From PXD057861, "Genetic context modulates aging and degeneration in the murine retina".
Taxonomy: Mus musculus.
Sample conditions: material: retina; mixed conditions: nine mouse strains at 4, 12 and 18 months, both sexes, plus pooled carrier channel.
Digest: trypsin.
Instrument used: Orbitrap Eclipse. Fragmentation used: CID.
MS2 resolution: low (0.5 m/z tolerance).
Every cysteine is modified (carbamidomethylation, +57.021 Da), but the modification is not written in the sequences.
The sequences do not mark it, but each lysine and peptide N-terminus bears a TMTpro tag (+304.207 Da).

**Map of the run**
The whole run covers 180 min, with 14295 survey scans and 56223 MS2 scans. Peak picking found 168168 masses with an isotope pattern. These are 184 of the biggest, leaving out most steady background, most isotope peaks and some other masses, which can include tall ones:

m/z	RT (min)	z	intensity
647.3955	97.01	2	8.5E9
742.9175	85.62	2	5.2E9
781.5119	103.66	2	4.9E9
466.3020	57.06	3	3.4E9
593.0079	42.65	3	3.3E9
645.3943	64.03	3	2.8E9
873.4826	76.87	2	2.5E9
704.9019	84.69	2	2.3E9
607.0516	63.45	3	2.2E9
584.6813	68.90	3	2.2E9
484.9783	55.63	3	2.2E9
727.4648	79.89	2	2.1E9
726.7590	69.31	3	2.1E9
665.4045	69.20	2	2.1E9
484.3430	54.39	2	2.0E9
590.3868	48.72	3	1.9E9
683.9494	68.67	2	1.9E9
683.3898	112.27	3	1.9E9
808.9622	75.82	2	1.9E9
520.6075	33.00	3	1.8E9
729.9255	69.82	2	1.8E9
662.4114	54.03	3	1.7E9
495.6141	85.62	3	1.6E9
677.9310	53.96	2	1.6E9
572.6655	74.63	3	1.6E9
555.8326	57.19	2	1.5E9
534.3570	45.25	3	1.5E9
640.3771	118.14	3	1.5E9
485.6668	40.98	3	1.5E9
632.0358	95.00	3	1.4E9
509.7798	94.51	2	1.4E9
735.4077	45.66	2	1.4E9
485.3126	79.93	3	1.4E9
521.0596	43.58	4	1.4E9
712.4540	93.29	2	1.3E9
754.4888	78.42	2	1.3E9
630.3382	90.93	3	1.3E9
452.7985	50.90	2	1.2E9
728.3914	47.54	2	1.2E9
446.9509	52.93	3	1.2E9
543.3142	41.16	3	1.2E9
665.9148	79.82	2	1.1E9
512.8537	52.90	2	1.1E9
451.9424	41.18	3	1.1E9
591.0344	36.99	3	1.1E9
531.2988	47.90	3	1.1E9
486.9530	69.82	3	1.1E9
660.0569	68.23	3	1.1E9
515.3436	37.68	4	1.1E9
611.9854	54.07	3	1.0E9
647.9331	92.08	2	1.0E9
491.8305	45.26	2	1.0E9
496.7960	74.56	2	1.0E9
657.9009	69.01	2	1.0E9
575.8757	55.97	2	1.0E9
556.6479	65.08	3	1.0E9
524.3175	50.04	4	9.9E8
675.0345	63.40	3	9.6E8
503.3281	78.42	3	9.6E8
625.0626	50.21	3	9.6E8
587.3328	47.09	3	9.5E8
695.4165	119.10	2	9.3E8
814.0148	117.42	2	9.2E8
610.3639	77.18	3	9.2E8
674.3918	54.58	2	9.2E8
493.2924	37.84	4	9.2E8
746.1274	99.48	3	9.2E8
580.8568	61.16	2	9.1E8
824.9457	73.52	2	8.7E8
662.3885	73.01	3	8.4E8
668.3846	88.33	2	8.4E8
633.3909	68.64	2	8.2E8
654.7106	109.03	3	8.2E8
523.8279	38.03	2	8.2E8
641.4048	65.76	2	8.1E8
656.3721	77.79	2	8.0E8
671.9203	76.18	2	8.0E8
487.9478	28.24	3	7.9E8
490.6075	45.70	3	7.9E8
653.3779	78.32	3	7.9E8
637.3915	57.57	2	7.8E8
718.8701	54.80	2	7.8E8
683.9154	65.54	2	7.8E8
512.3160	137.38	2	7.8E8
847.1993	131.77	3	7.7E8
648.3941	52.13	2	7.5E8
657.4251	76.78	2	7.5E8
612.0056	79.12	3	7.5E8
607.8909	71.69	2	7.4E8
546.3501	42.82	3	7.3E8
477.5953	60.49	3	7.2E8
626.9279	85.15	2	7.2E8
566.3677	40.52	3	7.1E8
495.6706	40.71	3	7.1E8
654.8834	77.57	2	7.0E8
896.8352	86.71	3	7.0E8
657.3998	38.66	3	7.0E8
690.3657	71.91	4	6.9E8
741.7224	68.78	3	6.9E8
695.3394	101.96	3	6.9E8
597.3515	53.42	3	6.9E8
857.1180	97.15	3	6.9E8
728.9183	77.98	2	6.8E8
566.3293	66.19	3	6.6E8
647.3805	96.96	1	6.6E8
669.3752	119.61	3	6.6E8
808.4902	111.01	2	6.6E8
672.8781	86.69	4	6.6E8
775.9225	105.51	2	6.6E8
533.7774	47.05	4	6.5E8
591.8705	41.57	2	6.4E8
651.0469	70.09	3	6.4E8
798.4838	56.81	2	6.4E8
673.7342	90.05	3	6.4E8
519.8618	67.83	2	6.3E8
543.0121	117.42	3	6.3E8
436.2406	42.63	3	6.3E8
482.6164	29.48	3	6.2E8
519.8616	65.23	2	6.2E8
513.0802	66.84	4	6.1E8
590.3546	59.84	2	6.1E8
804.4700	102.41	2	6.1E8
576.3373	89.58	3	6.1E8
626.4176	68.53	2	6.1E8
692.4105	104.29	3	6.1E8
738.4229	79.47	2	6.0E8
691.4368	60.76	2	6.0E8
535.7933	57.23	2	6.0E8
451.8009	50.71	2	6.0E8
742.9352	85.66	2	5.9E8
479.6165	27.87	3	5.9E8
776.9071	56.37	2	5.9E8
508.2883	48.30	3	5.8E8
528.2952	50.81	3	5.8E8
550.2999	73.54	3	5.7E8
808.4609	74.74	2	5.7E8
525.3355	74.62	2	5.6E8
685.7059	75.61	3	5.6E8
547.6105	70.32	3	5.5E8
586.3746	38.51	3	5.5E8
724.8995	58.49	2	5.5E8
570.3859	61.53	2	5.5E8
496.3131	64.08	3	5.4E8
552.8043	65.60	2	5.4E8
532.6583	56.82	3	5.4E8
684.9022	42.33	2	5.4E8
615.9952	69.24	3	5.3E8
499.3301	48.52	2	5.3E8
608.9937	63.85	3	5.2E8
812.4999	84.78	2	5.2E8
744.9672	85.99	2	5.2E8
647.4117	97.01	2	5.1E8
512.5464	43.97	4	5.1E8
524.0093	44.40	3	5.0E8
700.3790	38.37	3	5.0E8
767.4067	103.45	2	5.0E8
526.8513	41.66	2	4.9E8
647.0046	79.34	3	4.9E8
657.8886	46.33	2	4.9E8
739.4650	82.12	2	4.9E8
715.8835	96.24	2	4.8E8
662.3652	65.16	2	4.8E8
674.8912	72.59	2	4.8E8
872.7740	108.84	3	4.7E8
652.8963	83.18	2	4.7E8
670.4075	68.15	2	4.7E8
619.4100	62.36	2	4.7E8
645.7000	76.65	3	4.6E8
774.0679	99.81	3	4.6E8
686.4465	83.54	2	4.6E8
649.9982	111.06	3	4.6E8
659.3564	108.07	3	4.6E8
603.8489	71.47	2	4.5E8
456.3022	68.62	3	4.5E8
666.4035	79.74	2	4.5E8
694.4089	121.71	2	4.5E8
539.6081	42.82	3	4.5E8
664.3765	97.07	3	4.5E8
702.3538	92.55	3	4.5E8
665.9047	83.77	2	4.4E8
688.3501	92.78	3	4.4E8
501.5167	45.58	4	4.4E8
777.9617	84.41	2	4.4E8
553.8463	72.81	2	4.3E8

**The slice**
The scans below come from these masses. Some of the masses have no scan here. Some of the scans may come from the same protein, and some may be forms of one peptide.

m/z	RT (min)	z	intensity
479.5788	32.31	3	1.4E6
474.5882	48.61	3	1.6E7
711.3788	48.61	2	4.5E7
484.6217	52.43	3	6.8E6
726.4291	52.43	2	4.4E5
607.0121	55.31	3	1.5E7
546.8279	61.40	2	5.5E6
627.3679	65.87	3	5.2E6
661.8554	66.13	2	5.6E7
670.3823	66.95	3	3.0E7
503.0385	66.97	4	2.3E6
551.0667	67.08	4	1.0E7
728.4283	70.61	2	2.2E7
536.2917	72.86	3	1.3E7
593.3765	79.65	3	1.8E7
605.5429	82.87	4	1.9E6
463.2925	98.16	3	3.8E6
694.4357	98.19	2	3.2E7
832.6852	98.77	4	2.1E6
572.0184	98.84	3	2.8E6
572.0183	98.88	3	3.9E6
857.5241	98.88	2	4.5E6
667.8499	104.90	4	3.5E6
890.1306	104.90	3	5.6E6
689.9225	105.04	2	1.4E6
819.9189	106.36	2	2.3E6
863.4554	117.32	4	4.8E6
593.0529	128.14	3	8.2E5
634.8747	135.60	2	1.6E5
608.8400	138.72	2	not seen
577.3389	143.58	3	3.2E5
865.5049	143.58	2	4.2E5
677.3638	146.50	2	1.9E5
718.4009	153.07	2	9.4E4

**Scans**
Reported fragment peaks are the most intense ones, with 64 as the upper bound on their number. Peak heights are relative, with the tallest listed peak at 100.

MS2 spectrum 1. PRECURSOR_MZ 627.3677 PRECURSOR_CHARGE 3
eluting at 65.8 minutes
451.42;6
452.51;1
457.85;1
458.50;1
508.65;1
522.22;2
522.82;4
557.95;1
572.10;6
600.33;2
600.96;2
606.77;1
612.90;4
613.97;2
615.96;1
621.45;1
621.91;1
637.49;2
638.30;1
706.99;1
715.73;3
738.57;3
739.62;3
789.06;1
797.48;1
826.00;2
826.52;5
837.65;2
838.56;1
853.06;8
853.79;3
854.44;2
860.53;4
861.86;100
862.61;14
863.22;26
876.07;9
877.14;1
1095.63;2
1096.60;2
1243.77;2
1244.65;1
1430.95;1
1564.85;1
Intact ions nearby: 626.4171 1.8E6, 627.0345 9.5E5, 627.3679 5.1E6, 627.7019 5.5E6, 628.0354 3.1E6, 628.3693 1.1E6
Best hit: LRPNEEVTWK
Probability correct: 85%
Runners-up: n/a
From: NADH dehydrogenase [ubiquinone] 1 beta subcomplex subunit 1 (Ndufb1, P0DN34)
Identified fragments: 451.42 = y1, 452.51 = y1 M+1, 572.10 = b7++, 637.49 = y2, 638.30 = y2 M+1, 715.73 = b9++, 738.57 = y3, 1095.63 = y6, 1243.77 = b8, 1244.65 = b8 M+1

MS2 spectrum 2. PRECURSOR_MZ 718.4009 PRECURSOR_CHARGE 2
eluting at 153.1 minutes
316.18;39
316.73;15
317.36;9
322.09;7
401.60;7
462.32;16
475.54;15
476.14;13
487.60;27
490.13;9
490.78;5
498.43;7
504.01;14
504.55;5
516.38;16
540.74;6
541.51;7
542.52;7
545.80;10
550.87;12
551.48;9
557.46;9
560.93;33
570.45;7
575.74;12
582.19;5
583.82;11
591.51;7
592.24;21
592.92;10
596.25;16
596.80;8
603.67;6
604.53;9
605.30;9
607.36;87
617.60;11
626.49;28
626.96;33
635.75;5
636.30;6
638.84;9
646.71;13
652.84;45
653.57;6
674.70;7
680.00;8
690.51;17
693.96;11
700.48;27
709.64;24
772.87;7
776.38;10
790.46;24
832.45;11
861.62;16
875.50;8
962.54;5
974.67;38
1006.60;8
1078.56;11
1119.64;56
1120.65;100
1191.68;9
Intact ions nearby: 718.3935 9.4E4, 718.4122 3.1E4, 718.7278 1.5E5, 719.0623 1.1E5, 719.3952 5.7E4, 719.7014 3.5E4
Best hit: ADIWALGCLL
Probability correct: 90%
Runners-up: n/a
From: AP2-associated protein kinase 1 (Aak1, Q3UHJ0) (or a close relative)
Identified fragments: 462.32 = y4, 604.53 = b3, 709.64 = prec-H2O++, 790.46 = b4, 832.45 = y7, 861.62 = b5, 974.67 = b6, 1191.68 = b8

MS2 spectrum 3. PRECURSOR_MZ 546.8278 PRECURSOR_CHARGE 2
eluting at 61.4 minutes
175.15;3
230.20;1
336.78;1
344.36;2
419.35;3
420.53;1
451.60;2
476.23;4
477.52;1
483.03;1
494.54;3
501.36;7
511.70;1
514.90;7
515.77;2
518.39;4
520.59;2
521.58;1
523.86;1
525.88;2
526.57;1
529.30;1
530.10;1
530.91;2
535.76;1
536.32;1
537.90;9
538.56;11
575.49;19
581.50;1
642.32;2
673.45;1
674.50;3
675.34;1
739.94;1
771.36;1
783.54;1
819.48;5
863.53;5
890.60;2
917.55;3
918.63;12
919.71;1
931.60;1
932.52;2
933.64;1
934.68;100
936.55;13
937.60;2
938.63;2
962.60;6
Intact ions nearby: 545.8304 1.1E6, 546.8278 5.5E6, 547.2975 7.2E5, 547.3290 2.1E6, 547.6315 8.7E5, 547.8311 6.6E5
Best hit: NGVPFVR
Probability correct: 95%
Runners-up: n/a
From: Fructose-bisphosphate aldolase C (Aldoc, P05063)
Identified fragments: 175.15 = y1, 419.35 = b1, 476.23 = b2, 501.36 = y4-NH3, 518.39 = y4, 537.90 = prec-H2O++, 575.49 = b3, 674.50 = y6, 675.34 = y6 M+1, 819.48 = b5, 918.63 = b6, 919.71 = b6 M+1

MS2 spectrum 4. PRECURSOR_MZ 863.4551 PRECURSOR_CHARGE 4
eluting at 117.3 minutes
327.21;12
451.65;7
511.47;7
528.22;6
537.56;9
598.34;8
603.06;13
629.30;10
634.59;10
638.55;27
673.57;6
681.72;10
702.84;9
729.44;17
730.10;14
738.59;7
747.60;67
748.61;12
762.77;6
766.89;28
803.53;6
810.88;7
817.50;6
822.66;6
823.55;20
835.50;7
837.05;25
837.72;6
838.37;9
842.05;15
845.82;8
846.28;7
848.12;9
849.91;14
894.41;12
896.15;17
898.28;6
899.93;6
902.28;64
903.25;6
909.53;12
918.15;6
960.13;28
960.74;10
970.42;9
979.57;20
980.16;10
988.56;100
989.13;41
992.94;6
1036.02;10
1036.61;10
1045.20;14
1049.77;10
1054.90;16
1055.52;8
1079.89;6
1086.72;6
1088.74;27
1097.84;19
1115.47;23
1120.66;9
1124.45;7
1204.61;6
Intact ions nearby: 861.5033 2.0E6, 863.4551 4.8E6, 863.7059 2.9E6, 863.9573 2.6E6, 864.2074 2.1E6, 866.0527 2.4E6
Best hit: SELLPNDMASLGTTALQFHPAGPLQTPSPR
Probability correct: 90%
Runners-up: n/a
From: Isoform 2 of C-terminal-binding protein 2 (Ctbp2, P56546-2)
Identified fragments: 702.84 = y13++, 729.44 = b4-H2O, 747.60 = b4, 748.61 = b4 M+1, 766.89 = y14++ or b12++, 823.55 = y15++, 902.28 = y26+++, 909.53 = y17++, 960.13 = y18++ or b16++, 988.56 = y19++, 1045.20 = y20++, 1055.52 = b7-H2O, 1088.74 = y21++ or b18-H2O++, 1097.84 = b18++, 1120.66 = y11, 1204.61 = b8

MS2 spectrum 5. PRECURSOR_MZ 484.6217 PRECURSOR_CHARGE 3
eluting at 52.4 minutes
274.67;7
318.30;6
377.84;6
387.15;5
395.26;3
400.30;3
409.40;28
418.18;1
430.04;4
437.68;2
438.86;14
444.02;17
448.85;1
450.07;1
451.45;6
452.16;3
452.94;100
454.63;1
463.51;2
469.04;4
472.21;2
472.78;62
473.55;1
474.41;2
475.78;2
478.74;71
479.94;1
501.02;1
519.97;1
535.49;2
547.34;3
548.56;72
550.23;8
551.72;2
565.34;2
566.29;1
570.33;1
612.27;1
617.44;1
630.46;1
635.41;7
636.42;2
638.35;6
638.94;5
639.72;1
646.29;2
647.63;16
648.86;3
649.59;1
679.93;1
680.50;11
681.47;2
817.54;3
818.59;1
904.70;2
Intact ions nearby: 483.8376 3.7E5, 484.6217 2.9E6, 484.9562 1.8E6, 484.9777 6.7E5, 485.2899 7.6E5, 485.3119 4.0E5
Best hit: FIDHSPK
Probability correct: 99%
Runners-up: n/a
From: NADH dehydrogenase [ubiquinone] 1 beta subcomplex subunit 5, mitochondrial (Ndufb5, Q9CQH3)
Identified fragments: 318.30 = y3++, 387.15 = y4++, 409.40 = b4++, 444.02 = b5-H2O++, 451.45 = y1, 452.94 = b5++, 478.74 = prec-H2O+++, 548.56 = y2, 565.34 = b2, 635.41 = y3, 636.42 = y3 M+1, 680.50 = b3, 681.47 = b3 M+1, 817.54 = b4, 818.59 = b4 M+1

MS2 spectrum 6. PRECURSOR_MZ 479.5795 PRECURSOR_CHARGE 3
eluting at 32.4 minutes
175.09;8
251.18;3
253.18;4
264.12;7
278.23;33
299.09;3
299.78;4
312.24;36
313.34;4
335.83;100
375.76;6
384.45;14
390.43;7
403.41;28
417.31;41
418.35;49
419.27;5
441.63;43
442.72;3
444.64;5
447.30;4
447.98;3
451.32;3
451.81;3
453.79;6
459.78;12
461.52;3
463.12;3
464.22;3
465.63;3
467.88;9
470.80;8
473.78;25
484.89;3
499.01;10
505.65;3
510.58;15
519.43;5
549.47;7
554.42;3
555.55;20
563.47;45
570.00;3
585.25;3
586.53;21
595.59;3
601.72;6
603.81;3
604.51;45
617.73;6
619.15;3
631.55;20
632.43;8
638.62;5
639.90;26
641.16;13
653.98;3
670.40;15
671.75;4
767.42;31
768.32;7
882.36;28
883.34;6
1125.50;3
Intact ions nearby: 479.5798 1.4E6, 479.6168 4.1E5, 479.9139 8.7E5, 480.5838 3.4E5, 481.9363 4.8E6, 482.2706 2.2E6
Best hit: IHDYYEHR
Probability correct: 99%
Runners-up: n/a
From: Potassium/sodium hyperpolarization-activated cyclic nucleotide-gated channel 1 (Hcn1, O88704) (or a close relative)
Identified fragments: 175.09 = y1, 278.23 = b2++, 312.24 = y2, 335.83 = b3++, 384.45 = y5++, 390.43 = a1, 417.31 = b4++, 418.35 = b1, 419.27 = b1 M+1, 441.63 = y6++, 473.78 = prec-H2O+++, 499.01 = b5++, 510.58 = y7++, 555.55 = b2, 563.47 = b6++, 604.51 = y4, 670.40 = b3, 767.42 = y5, 768.32 = y5 M+1, 882.36 = y6, 883.34 = y6 M+1, 1125.50 = b6

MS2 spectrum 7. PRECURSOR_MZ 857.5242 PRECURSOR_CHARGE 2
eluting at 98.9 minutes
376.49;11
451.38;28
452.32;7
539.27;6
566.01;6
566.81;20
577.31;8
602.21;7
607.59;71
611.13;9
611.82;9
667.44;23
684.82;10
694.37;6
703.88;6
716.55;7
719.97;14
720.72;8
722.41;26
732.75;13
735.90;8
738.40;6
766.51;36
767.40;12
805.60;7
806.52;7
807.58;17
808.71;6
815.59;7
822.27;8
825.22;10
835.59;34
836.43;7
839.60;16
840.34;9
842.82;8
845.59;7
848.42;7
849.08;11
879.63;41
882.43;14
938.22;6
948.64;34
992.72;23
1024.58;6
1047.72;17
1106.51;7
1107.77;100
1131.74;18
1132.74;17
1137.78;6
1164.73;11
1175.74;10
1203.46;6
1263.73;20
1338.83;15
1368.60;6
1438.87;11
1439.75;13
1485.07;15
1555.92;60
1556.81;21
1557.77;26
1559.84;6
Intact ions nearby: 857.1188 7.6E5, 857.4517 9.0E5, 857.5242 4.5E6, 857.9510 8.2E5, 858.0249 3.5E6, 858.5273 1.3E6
Best hit: AYQVILDGVK
Probability correct: 99%
Runners-up: n/a
From: Apoptosis inhibitor 5 (Api5, O35841)
Identified fragments: 376.49 = b1, 451.38 = y1, 452.32 = y1 M+1, 539.27 = b2, 607.59 = y3, 667.44 = b3, 722.41 = y4, 738.40 = a4, 766.51 = b4, 767.40 = b4 M+1, 835.59 = y5, 836.43 = y5 M+1, 879.63 = b5, 948.64 = y6, 992.72 = b6, 1047.72 = y7, 1107.77 = b7, 1164.73 = b8, 1175.74 = y8, 1263.73 = b9, 1338.83 = y9

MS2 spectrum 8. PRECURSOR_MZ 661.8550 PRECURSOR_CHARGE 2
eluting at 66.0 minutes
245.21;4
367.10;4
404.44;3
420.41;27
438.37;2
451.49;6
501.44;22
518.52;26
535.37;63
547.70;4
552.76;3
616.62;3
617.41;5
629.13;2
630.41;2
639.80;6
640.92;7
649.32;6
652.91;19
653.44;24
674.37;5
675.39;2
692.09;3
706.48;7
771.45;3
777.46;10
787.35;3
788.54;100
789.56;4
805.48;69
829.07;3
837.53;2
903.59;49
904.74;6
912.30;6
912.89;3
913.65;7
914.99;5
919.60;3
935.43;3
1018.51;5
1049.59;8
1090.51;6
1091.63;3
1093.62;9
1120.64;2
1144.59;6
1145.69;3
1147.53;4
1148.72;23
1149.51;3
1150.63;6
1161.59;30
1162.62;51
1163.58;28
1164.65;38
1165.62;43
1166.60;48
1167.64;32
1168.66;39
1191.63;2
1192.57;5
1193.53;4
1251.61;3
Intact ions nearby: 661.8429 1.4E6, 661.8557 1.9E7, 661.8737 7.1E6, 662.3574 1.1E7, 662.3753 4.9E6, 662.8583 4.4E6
Relative to scan 3, the neutral mass is about 230.05 Da heavier. Shared peaks include that scan's y4. Shifted by that mass: scan 3's b1 to 649.32 (b3 here), b2 to 706.48 (b4 here), b3 to 805.48 (b5 here), b5 to 1049.59 (b7 here), b6 to 1148.72 (b8 here).
Best hit: DDNGVPFVR
Probability correct: 99%
Runners-up: n/a
From: Fructose-bisphosphate aldolase C (Aldoc, P05063)
Identified fragments: 420.41 = b1, 501.44 = y4-NH3, 518.52 = y4, 535.37 = b2, 617.41 = y5, 649.32 = b3, 652.91 = prec-H2O++, 706.48 = b4, 771.45 = y7-NH3, 777.46 = a5, 788.54 = y7, 789.56 = y7 M+1, 805.48 = b5, 903.59 = y8, 904.74 = y8 M+1, 1049.59 = b7, 1148.72 = b8

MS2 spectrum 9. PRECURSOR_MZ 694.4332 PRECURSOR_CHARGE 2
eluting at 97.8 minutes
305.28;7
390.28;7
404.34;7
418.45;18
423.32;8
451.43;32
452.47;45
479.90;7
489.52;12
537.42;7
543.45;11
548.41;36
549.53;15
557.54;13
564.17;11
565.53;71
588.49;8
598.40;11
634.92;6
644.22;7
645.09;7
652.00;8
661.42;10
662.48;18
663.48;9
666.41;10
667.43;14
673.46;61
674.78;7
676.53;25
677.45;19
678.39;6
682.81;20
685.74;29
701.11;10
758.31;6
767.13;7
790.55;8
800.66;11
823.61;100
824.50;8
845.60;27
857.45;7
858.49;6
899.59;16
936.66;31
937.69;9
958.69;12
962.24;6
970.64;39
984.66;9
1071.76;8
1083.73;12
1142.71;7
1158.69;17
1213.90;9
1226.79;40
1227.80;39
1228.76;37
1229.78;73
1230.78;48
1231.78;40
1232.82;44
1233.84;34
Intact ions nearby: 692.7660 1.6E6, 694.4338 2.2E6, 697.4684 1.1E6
Best hit: LAVQEILAAR
Probability correct: 90%
Runners-up: n/a
From: Ankyrin repeat domain-containing protein 33B (Ankrd33b, Q3U0L2)
Identified fragments: 390.28 = a1, 418.45 = b1, 489.52 = b2, 543.45 = y5, 588.49 = b3, 685.74 = prec-H2O++, 800.66 = y7, 845.60 = b5, 899.59 = y8, 958.69 = b6, 970.64 = y9, 1071.76 = b7, 1142.71 = b8, 1213.90 = b9

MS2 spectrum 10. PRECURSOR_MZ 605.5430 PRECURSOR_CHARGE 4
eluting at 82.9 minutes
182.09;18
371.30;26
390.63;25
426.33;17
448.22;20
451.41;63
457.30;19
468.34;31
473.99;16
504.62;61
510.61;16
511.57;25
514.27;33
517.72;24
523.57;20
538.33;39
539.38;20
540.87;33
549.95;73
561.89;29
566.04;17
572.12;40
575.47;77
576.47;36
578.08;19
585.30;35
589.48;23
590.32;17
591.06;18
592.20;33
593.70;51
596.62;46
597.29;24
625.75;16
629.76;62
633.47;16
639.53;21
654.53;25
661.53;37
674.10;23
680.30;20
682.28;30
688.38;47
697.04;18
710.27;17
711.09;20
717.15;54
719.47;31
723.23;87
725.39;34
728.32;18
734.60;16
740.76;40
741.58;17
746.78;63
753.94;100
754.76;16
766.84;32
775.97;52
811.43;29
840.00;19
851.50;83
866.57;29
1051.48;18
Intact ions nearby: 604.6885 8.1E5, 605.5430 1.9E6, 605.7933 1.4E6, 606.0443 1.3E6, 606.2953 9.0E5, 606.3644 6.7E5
Best hit: YEGSGDGGAAAQSLYIANHAY
Probability correct: 99%
Runners-up: n/a
From: Fructose-bisphosphate aldolase C (Aldoc, P05063)
Identified fragments: 182.09 = y1, 426.33 = y7++, 468.34 = b1, 575.47 = y5, 576.47 = y5 M+1, 585.30 = b10++, 597.29 = b2, 654.53 = b3, 661.53 = y12++, 688.38 = y6, 697.04 = y13++, 719.47 = b13-H2O++, 725.39 = y14++, 728.32 = b13++, 753.94 = y15++, 775.97 = b14-H2O++, 811.43 = y16++, 840.00 = y17++, 851.50 = y7, 866.57 = b15++, 1051.48 = y9

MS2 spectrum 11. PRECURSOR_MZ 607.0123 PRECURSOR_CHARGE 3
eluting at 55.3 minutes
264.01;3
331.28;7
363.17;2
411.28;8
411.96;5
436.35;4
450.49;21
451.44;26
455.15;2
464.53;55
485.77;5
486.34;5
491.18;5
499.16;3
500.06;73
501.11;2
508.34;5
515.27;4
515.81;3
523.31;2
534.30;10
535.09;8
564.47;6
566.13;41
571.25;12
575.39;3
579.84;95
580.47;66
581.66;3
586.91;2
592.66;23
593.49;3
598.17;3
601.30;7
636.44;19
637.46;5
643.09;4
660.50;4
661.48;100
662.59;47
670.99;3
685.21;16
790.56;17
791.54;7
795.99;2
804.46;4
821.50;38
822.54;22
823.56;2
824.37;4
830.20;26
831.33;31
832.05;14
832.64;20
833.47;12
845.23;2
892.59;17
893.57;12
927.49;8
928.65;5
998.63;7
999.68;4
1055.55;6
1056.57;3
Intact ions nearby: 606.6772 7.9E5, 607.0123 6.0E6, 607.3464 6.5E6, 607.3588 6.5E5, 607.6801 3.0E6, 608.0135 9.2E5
Best hit: MVTPGHACPIK
Probability correct: 99%
Runners-up: n/a
From: Fructose-bisphosphate aldolase C (Aldoc, P05063)
Identified fragments: 331.28 = y3++, 411.28 = y4++, 436.35 = b1, 451.44 = y1, 464.53 = b6++, 500.06 = b7++, 515.27 = y6++, 564.47 = y2, 579.84 = b8++, 592.66 = y8++, 636.44 = b3, 637.46 = b3 M+1, 643.09 = y9++, 661.48 = y3, 662.59 = y3 M+1, 685.21 = b10++, 790.56 = b5, 791.54 = b5 M+1, 821.50 = y4, 822.54 = y4 M+1, 892.59 = y5, 893.57 = y5 M+1, 927.49 = b6, 928.65 = b6 M+1, 998.63 = b7, 999.68 = b7 M+1

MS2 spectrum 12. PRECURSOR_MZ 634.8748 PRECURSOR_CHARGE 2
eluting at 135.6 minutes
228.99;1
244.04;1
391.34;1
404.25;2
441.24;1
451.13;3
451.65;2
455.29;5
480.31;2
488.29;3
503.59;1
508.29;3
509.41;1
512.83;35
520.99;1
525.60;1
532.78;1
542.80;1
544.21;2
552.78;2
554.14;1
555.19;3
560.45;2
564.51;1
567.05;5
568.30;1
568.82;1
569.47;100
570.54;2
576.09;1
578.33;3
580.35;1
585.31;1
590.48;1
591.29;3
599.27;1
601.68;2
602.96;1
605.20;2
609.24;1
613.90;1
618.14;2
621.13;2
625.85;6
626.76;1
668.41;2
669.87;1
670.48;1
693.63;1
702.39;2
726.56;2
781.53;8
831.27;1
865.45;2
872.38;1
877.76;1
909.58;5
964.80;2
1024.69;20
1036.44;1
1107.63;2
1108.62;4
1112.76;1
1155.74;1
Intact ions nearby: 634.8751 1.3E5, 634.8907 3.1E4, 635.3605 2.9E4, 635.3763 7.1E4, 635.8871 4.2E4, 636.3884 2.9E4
Best hit: VYTLQDLL
Probability correct: 99%
Runners-up: n/a
From: Isoform 2 of C-terminal-binding protein 2 (Ctbp2, P56546-2) (or a close relative)
Identified fragments: 404.25 = b1, 488.29 = y4, 625.85 = prec-H2O++, 781.53 = b4, 909.58 = b5, 1024.69 = b6

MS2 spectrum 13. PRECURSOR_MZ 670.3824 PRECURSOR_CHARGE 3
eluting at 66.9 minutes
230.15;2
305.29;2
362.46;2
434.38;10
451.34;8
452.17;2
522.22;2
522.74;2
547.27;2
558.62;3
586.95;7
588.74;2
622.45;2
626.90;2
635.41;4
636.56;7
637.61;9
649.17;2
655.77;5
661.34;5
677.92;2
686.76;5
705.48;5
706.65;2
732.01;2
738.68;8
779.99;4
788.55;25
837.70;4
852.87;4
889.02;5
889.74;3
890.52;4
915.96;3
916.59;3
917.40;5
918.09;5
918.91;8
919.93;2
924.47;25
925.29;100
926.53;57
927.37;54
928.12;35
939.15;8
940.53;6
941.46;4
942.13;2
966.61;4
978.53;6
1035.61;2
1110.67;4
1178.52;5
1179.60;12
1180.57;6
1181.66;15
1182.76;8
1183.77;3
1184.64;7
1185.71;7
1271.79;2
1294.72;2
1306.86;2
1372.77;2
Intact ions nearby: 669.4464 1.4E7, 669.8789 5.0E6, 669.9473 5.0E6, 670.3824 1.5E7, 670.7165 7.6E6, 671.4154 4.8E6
Compared with scan 1, the neutral mass is about 129.04 Da heavier. The peaks in common include scan 1's y1, y2 and y3. Shifted by that mass, divided by the ion's charge: scan 1's b7++ to 636.56 (b8++ here).
Best hit: ELRPNEEVTWK
Probability correct: 90%
Runners-up: n/a
From: NADH dehydrogenase [ubiquinone] 1 beta subcomplex subunit 1 (Ndufb1, P0DN34)
Identified fragments: 434.38 = b1, 451.34 = y1, 452.17 = y1 M+1, 586.95 = b7++, 636.56 = b8++, 637.61 = y2, 738.68 = y3, 788.55 = y10++, 837.70 = y4, 966.61 = y5, 1271.79 = b8, 1306.86 = y8

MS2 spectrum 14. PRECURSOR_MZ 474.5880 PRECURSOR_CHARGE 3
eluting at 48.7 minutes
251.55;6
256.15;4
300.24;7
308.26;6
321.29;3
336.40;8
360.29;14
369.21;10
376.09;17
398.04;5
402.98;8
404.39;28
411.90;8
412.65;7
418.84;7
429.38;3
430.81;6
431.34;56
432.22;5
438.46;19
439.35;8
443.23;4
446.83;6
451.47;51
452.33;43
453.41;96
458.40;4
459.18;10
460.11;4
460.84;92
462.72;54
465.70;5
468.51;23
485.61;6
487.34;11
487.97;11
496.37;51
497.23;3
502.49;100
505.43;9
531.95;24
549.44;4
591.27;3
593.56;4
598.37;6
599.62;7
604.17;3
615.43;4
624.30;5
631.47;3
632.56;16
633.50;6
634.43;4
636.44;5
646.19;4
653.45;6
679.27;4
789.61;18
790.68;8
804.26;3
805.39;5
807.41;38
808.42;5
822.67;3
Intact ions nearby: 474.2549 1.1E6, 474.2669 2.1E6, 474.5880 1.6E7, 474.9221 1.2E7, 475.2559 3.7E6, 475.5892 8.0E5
Best hit: AEMNGLAAQGR
Probability correct: 99%
Runners-up: n/a
From: Fructose-bisphosphate aldolase C (Aldoc, P05063)
Identified fragments: 360.29 = y3, 376.09 = b1 or b4++, 404.39 = b5++, 431.34 = y4, 432.22 = y4 M+1, 459.18 = y9++, 460.84 = b6++, 487.34 = b2-H2O or b7-H2O++, 496.37 = b7++, 502.49 = y5, 505.43 = b2, 531.95 = b8++, 636.44 = b3, 807.41 = b5, 808.42 = b5 M+1

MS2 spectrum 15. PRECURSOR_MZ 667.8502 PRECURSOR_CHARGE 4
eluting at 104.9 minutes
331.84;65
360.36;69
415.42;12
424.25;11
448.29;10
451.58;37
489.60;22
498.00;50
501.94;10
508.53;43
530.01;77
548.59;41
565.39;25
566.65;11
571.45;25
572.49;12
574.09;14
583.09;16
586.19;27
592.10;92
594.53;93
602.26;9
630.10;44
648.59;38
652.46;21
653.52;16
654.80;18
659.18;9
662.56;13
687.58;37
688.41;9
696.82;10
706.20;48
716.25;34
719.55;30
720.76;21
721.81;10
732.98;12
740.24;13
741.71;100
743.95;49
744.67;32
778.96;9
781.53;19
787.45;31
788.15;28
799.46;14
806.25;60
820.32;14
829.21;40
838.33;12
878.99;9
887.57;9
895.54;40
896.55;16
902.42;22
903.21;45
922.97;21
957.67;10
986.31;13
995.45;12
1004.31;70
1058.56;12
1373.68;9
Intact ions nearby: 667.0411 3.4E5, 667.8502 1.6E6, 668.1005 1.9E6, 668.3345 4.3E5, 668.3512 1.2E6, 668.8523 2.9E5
Best hit: LAYENYEADLSTFQGPGGK
Probability correct: 99%
Runners-up: n/a
From: Isoform 2 of C-terminal-binding protein 2 (Ctbp2, P56546-2)
Identified fragments: 331.84 = y4++, 360.36 = y5++, 451.58 = y1, 489.60 = b2, 498.00 = y7++, 508.53 = y2, 565.39 = y3, 583.09 = y9-H2O++, 592.10 = y9++, 648.59 = y10++, 652.46 = b3, 662.56 = y4, 687.58 = b9++, 706.20 = y11++, 719.55 = y5, 741.71 = y12++, 743.95 = b10++, 781.53 = b4, 787.45 = b11++, 806.25 = y13++, 829.21 = b12-H2O++, 838.33 = b12++, 887.57 = y14++, 895.54 = b5, 896.55 = b5 M+1, 1004.31 = b15++, 1058.56 = b6, 1373.68 = b9

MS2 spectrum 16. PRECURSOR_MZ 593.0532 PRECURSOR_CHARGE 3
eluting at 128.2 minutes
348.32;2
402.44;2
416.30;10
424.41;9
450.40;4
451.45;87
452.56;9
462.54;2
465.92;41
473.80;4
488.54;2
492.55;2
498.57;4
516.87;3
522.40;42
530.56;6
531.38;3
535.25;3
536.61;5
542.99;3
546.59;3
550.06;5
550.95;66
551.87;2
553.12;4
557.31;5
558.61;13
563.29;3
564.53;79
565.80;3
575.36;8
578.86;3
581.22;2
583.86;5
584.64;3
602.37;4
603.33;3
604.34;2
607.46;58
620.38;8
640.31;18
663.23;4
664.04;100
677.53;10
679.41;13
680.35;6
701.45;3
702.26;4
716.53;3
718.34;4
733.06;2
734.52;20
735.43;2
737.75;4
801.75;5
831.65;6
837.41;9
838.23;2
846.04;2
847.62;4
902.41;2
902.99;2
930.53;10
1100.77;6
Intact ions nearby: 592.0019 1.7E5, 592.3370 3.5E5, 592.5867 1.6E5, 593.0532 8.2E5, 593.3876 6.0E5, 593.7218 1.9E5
Best hit: GLQDIVIGIIK
Probability correct: 99%
Runners-up: n/a
From: Guanylate cyclase soluble subunit beta-1 (Gucy1b1, O54865)
Identified fragments: 416.30 = b5++, 424.41 = y5++, 451.45 = y1, 452.56 = y1 M+1, 465.92 = b6++, 522.40 = b7++, 530.56 = y7++, 550.95 = b8++, 564.53 = y2, 607.46 = b9++, 664.04 = b10++, 677.53 = y3, 701.45 = b4-NH3, 734.52 = y4, 735.43 = y4 M+1, 831.65 = b5, 847.62 = y5, 930.53 = b6, 1100.77 = b8

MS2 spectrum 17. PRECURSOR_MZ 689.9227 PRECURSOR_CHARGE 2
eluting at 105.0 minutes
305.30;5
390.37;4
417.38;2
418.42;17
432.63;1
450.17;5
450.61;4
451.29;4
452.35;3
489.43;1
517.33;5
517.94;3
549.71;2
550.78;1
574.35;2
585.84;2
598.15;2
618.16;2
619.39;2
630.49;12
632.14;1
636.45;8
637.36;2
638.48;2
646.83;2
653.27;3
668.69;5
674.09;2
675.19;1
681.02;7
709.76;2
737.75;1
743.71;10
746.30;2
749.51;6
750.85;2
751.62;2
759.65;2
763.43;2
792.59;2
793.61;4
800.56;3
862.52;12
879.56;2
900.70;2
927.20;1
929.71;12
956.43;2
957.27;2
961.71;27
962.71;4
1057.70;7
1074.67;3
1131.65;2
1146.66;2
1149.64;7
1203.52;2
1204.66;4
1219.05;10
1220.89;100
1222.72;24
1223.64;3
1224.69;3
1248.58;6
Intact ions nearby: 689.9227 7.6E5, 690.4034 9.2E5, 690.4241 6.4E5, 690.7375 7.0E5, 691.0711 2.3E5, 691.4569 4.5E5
Best hit: LVLLGEQFR
Probability correct: 99%
Runners-up: n/a
From: Guanylate cyclase soluble subunit beta-1 (Gucy1b1, O54865)
Identified fragments: 305.30 = y2-NH3, 390.37 = a1, 418.42 = b1, 450.17 = y3, 517.33 = b2, 630.49 = b3, 636.45 = y5, 637.36 = y5 M+1, 681.02 = prec-H2O++, 743.71 = b4, 749.51 = y6, 800.56 = b5, 862.52 = y7, 929.71 = b6, 961.71 = y8, 962.71 = y8 M+1, 1057.70 = b7, 1204.66 = b8

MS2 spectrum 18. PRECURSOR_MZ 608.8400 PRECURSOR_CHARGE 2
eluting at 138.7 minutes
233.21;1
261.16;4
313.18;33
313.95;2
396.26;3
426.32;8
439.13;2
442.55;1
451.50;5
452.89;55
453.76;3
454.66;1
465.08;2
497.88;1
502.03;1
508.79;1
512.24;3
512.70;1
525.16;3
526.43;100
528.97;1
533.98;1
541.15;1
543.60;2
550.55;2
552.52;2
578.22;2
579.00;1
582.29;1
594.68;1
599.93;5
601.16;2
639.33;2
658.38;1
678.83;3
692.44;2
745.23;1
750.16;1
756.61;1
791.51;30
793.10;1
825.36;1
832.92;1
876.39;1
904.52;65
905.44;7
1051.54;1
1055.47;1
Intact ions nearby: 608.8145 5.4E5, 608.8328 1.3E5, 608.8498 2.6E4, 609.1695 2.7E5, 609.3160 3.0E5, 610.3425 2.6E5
Best hit: CIGGVIFF
Probability correct: 99%
Runners-up: n/a
From: Fructose-bisphosphate aldolase C (Aldoc, P05063)
Identified fragments: 313.18 = y2, 426.32 = y3, 525.16 = y4, 599.93 = prec-H2O++, 791.51 = b5, 904.52 = b6, 905.44 = b6 M+1

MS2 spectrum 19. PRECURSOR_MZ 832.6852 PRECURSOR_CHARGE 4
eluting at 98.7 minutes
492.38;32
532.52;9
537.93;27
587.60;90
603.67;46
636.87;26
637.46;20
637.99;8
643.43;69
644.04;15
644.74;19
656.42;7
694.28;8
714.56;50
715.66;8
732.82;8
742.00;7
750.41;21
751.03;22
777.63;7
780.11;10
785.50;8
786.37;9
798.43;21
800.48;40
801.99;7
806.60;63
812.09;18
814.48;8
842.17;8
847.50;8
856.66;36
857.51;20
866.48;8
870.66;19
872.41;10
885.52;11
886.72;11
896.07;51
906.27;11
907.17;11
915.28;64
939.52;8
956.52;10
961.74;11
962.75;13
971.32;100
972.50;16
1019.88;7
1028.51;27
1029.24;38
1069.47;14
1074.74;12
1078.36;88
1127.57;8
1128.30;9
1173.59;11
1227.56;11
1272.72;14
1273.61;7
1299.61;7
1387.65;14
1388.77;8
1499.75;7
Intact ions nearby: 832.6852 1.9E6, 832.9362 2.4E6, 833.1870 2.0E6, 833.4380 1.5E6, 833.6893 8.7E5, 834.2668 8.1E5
Best hit: QVAPTCLVVDPSSAVPTENSTGVAPGSLNR
Probability correct: 90%
Runners-up: n/a
From: Isoform 2 of C-terminal-binding protein 2 (Ctbp2, P56546-2)
Identified fragments: 532.52 = b2, 603.67 = b3, 643.43 = y6, 714.56 = y7, 715.66 = y7 M+1, 750.41 = y15++, 870.66 = y9, 906.27 = b15-H2O++, 915.28 = b15++, 961.74 = b6, 971.32 = y20++, 1019.88 = y21-H2O++, 1028.51 = y21++, 1074.74 = b7, 1078.36 = y22++, 1127.57 = y23++, 1272.72 = b9, 1273.61 = b9 M+1, 1499.75 = y15

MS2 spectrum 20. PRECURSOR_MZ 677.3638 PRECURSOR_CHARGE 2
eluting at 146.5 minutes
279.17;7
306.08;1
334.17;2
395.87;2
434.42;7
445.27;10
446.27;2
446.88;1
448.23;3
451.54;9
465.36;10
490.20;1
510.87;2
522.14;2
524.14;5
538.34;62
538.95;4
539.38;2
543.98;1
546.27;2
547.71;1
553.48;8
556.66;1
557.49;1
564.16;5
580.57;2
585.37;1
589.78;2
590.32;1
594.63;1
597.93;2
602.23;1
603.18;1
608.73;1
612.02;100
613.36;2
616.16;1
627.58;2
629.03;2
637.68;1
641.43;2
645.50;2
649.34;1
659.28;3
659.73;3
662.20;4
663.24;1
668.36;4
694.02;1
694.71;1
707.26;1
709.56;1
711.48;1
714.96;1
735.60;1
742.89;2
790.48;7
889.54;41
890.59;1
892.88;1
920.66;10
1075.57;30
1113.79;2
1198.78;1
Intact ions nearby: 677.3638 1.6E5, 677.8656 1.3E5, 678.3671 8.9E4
Best hit: EPMQVWFL
Probability correct: 99%
Runners-up: n/a
From: Guanylate cyclase soluble subunit beta-1 (Gucy1b1, O54865)
Identified fragments: 279.17 = y2, 434.42 = b1, 448.23 = y3-NH3, 465.36 = y3, 662.20 = b3, 663.24 = b3 M+1, 668.36 = prec-H2O++, 790.48 = b4, 889.54 = b5, 890.59 = b5 M+1, 920.66 = y7, 1075.57 = b6

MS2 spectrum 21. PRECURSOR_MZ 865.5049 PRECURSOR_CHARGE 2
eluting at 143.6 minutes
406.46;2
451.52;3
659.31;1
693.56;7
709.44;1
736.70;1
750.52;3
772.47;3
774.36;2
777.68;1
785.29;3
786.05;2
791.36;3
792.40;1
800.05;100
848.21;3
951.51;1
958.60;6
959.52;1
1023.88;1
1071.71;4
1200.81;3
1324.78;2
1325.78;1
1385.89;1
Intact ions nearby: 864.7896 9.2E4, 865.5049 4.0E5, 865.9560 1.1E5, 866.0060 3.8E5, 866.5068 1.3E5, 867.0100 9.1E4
Best hit: TPSALAILENANVL
Probability correct: 90%
Runners-up: n/a
From: Fructose-bisphosphate aldolase C (Aldoc, P05063)
Identified fragments: 406.46 = b1, 659.31 = y6, 772.47 = y7, 958.60 = b7, 959.52 = b7 M+1, 1071.71 = b8, 1200.81 = b9, 1385.89 = b11

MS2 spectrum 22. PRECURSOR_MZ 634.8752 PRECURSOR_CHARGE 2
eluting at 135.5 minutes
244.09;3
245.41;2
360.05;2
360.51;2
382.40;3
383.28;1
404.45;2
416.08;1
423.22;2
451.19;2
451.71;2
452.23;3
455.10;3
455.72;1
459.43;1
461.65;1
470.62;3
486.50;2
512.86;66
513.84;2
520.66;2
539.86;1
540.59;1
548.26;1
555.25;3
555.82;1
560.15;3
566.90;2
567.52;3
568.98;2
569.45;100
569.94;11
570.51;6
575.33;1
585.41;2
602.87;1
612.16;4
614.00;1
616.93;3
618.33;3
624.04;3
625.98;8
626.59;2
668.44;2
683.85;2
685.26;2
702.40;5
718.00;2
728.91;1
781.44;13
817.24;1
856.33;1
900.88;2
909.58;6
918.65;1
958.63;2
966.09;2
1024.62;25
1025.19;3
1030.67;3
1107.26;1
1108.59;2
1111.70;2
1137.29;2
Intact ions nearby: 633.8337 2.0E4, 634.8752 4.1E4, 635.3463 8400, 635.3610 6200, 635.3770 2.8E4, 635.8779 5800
Same precursor as scan 12 and at about the same time. Recurring here: scan 12's b4, b5 and b6.
Best hit: VYTLQDLL
Probability correct: 99%
Runners-up: n/a
From: Isoform 2 of C-terminal-binding protein 2 (Ctbp2, P56546-2) (or a close relative)
Identified fragments: 245.41 = y2, 360.05 = y3, 567.52 = b2, 625.98 = prec-H2O++, 668.44 = b3, 702.40 = y6, 781.44 = b4, 909.58 = b5, 1024.62 = b6

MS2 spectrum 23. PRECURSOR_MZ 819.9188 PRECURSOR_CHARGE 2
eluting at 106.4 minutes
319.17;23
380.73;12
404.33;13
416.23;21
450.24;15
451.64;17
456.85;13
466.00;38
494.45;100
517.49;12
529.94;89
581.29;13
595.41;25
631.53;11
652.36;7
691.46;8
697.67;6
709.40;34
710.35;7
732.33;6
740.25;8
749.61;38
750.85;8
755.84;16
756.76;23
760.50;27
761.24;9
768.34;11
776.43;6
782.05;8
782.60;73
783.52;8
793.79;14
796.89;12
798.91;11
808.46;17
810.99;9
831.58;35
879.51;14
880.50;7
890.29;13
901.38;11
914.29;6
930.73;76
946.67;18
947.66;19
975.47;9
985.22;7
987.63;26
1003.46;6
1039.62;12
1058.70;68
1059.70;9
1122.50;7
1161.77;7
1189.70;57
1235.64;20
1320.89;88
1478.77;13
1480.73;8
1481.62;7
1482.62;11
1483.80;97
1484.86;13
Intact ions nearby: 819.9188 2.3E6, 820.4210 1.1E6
Best hit: VLNEAVGAMMYH
Probability correct: 99%
Runners-up: n/a
From: Isoform 2 of C-terminal-binding protein 2 (Ctbp2, P56546-2) (or a close relative)
Identified fragments: 319.17 = y2, 404.33 = b1, 450.24 = y3, 517.49 = b2, 581.29 = y4, 631.53 = b3, 652.36 = y5, 691.46 = y6-H2O, 709.40 = y6, 710.35 = y6 M+1, 760.50 = b4, 808.46 = y7, 810.99 = prec-H2O++, 831.58 = b5, 879.51 = y8, 880.50 = y8 M+1, 930.73 = b6, 987.63 = b7, 1058.70 = b8, 1059.70 = b8 M+1, 1122.50 = y10, 1161.77 = a9, 1189.70 = b9, 1235.64 = y11, 1320.89 = b10, 1483.80 = b11, 1484.86 = b11 M+1

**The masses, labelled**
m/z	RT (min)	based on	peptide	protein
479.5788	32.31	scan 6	IHDYYEHR	Hcn1 (or a close relative)
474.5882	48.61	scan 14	AEMNGLAAQGR	Aldoc
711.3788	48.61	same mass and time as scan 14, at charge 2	AEMNGLAAQGR	Aldoc
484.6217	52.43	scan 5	FIDHSPK	Ndufb5
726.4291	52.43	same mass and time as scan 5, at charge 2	FIDHSPK	Ndufb5
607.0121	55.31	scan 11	MVTPGHACPIK	Aldoc
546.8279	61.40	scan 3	NGVPFVR	Aldoc
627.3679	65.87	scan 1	LRPNEEVTWK	Ndufb1
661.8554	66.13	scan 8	DDNGVPFVR	Aldoc
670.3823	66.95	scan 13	ELRPNEEVTWK	Ndufb1
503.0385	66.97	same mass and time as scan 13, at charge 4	ELRPNEEVTWK	Ndufb1
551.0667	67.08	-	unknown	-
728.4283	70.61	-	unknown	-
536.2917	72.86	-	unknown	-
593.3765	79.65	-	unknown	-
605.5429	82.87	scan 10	YEGSGDGGAAAQSLYIANHAY	Aldoc
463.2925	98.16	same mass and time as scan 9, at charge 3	LAVQEILAAR	Ankrd33b
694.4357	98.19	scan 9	LAVQEILAAR	Ankrd33b
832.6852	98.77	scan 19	QVAPTCLVVDPSSAVPTENSTGVAPGSLNR	Ctbp2
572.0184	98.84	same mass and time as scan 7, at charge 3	AYQVILDGVK	Api5
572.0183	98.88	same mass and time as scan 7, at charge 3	AYQVILDGVK	Api5
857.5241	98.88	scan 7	AYQVILDGVK	Api5
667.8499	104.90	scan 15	LAYENYEADLSTFQGPGGK	Ctbp2
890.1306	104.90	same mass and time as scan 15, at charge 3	LAYENYEADLSTFQGPGGK	Ctbp2
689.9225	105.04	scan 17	LVLLGEQFR	Gucy1b1
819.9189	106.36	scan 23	VLNEAVGAMMYH	Ctbp2 (or a close relative)
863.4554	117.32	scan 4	SELLPNDMASLGTTALQFHPAGPLQTPSPR	Ctbp2
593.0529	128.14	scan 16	GLQDIVIGIIK	Gucy1b1
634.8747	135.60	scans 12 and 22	VYTLQDLL	Ctbp2 (or a close relative)
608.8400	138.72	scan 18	CIGGVIFF	Aldoc
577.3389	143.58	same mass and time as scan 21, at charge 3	TPSALAILENANVL	Aldoc
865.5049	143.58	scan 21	TPSALAILENANVL	Aldoc
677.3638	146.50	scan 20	EPMQVWFL	Gucy1b1
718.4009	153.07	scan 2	ADIWALGCLL	Aak1 (or a close relative)

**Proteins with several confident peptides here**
- Scans 1 and 13: 2 peptides of NADH dehydrogenase [ubiquinone] 1 beta subcomplex subunit 1 (Ndufb1, P0DN34). These scans cover residues 47-57 of its 57 residues.
- Scans 3, 8, 10, 11, 14, 18 and 21: 7 peptides of Fructose-bisphosphate aldolase C (Aldoc, P05063). These scans cover residues 73-80, 88-96, 158-171, 233-243 and 332-363 of its 363 residues.
- Scans 4, 12, 15, 19, 22 and 23: 5 peptides of Isoform 2 of C-terminal-binding protein 2 (Ctbp2, P56546-2). These scans cover residues 220-249, 262-280, 370-399, 615-626 and 769-776 of its 988 residues. 2 of the peptides could also come from a close relative.
- Scans 16, 17 and 20: 3 peptides of Guanylate cyclase soluble subunit beta-1 (Gucy1b1, O54865). These scans cover residues 141-151, 352-360 and 597-604 of its 620 residues.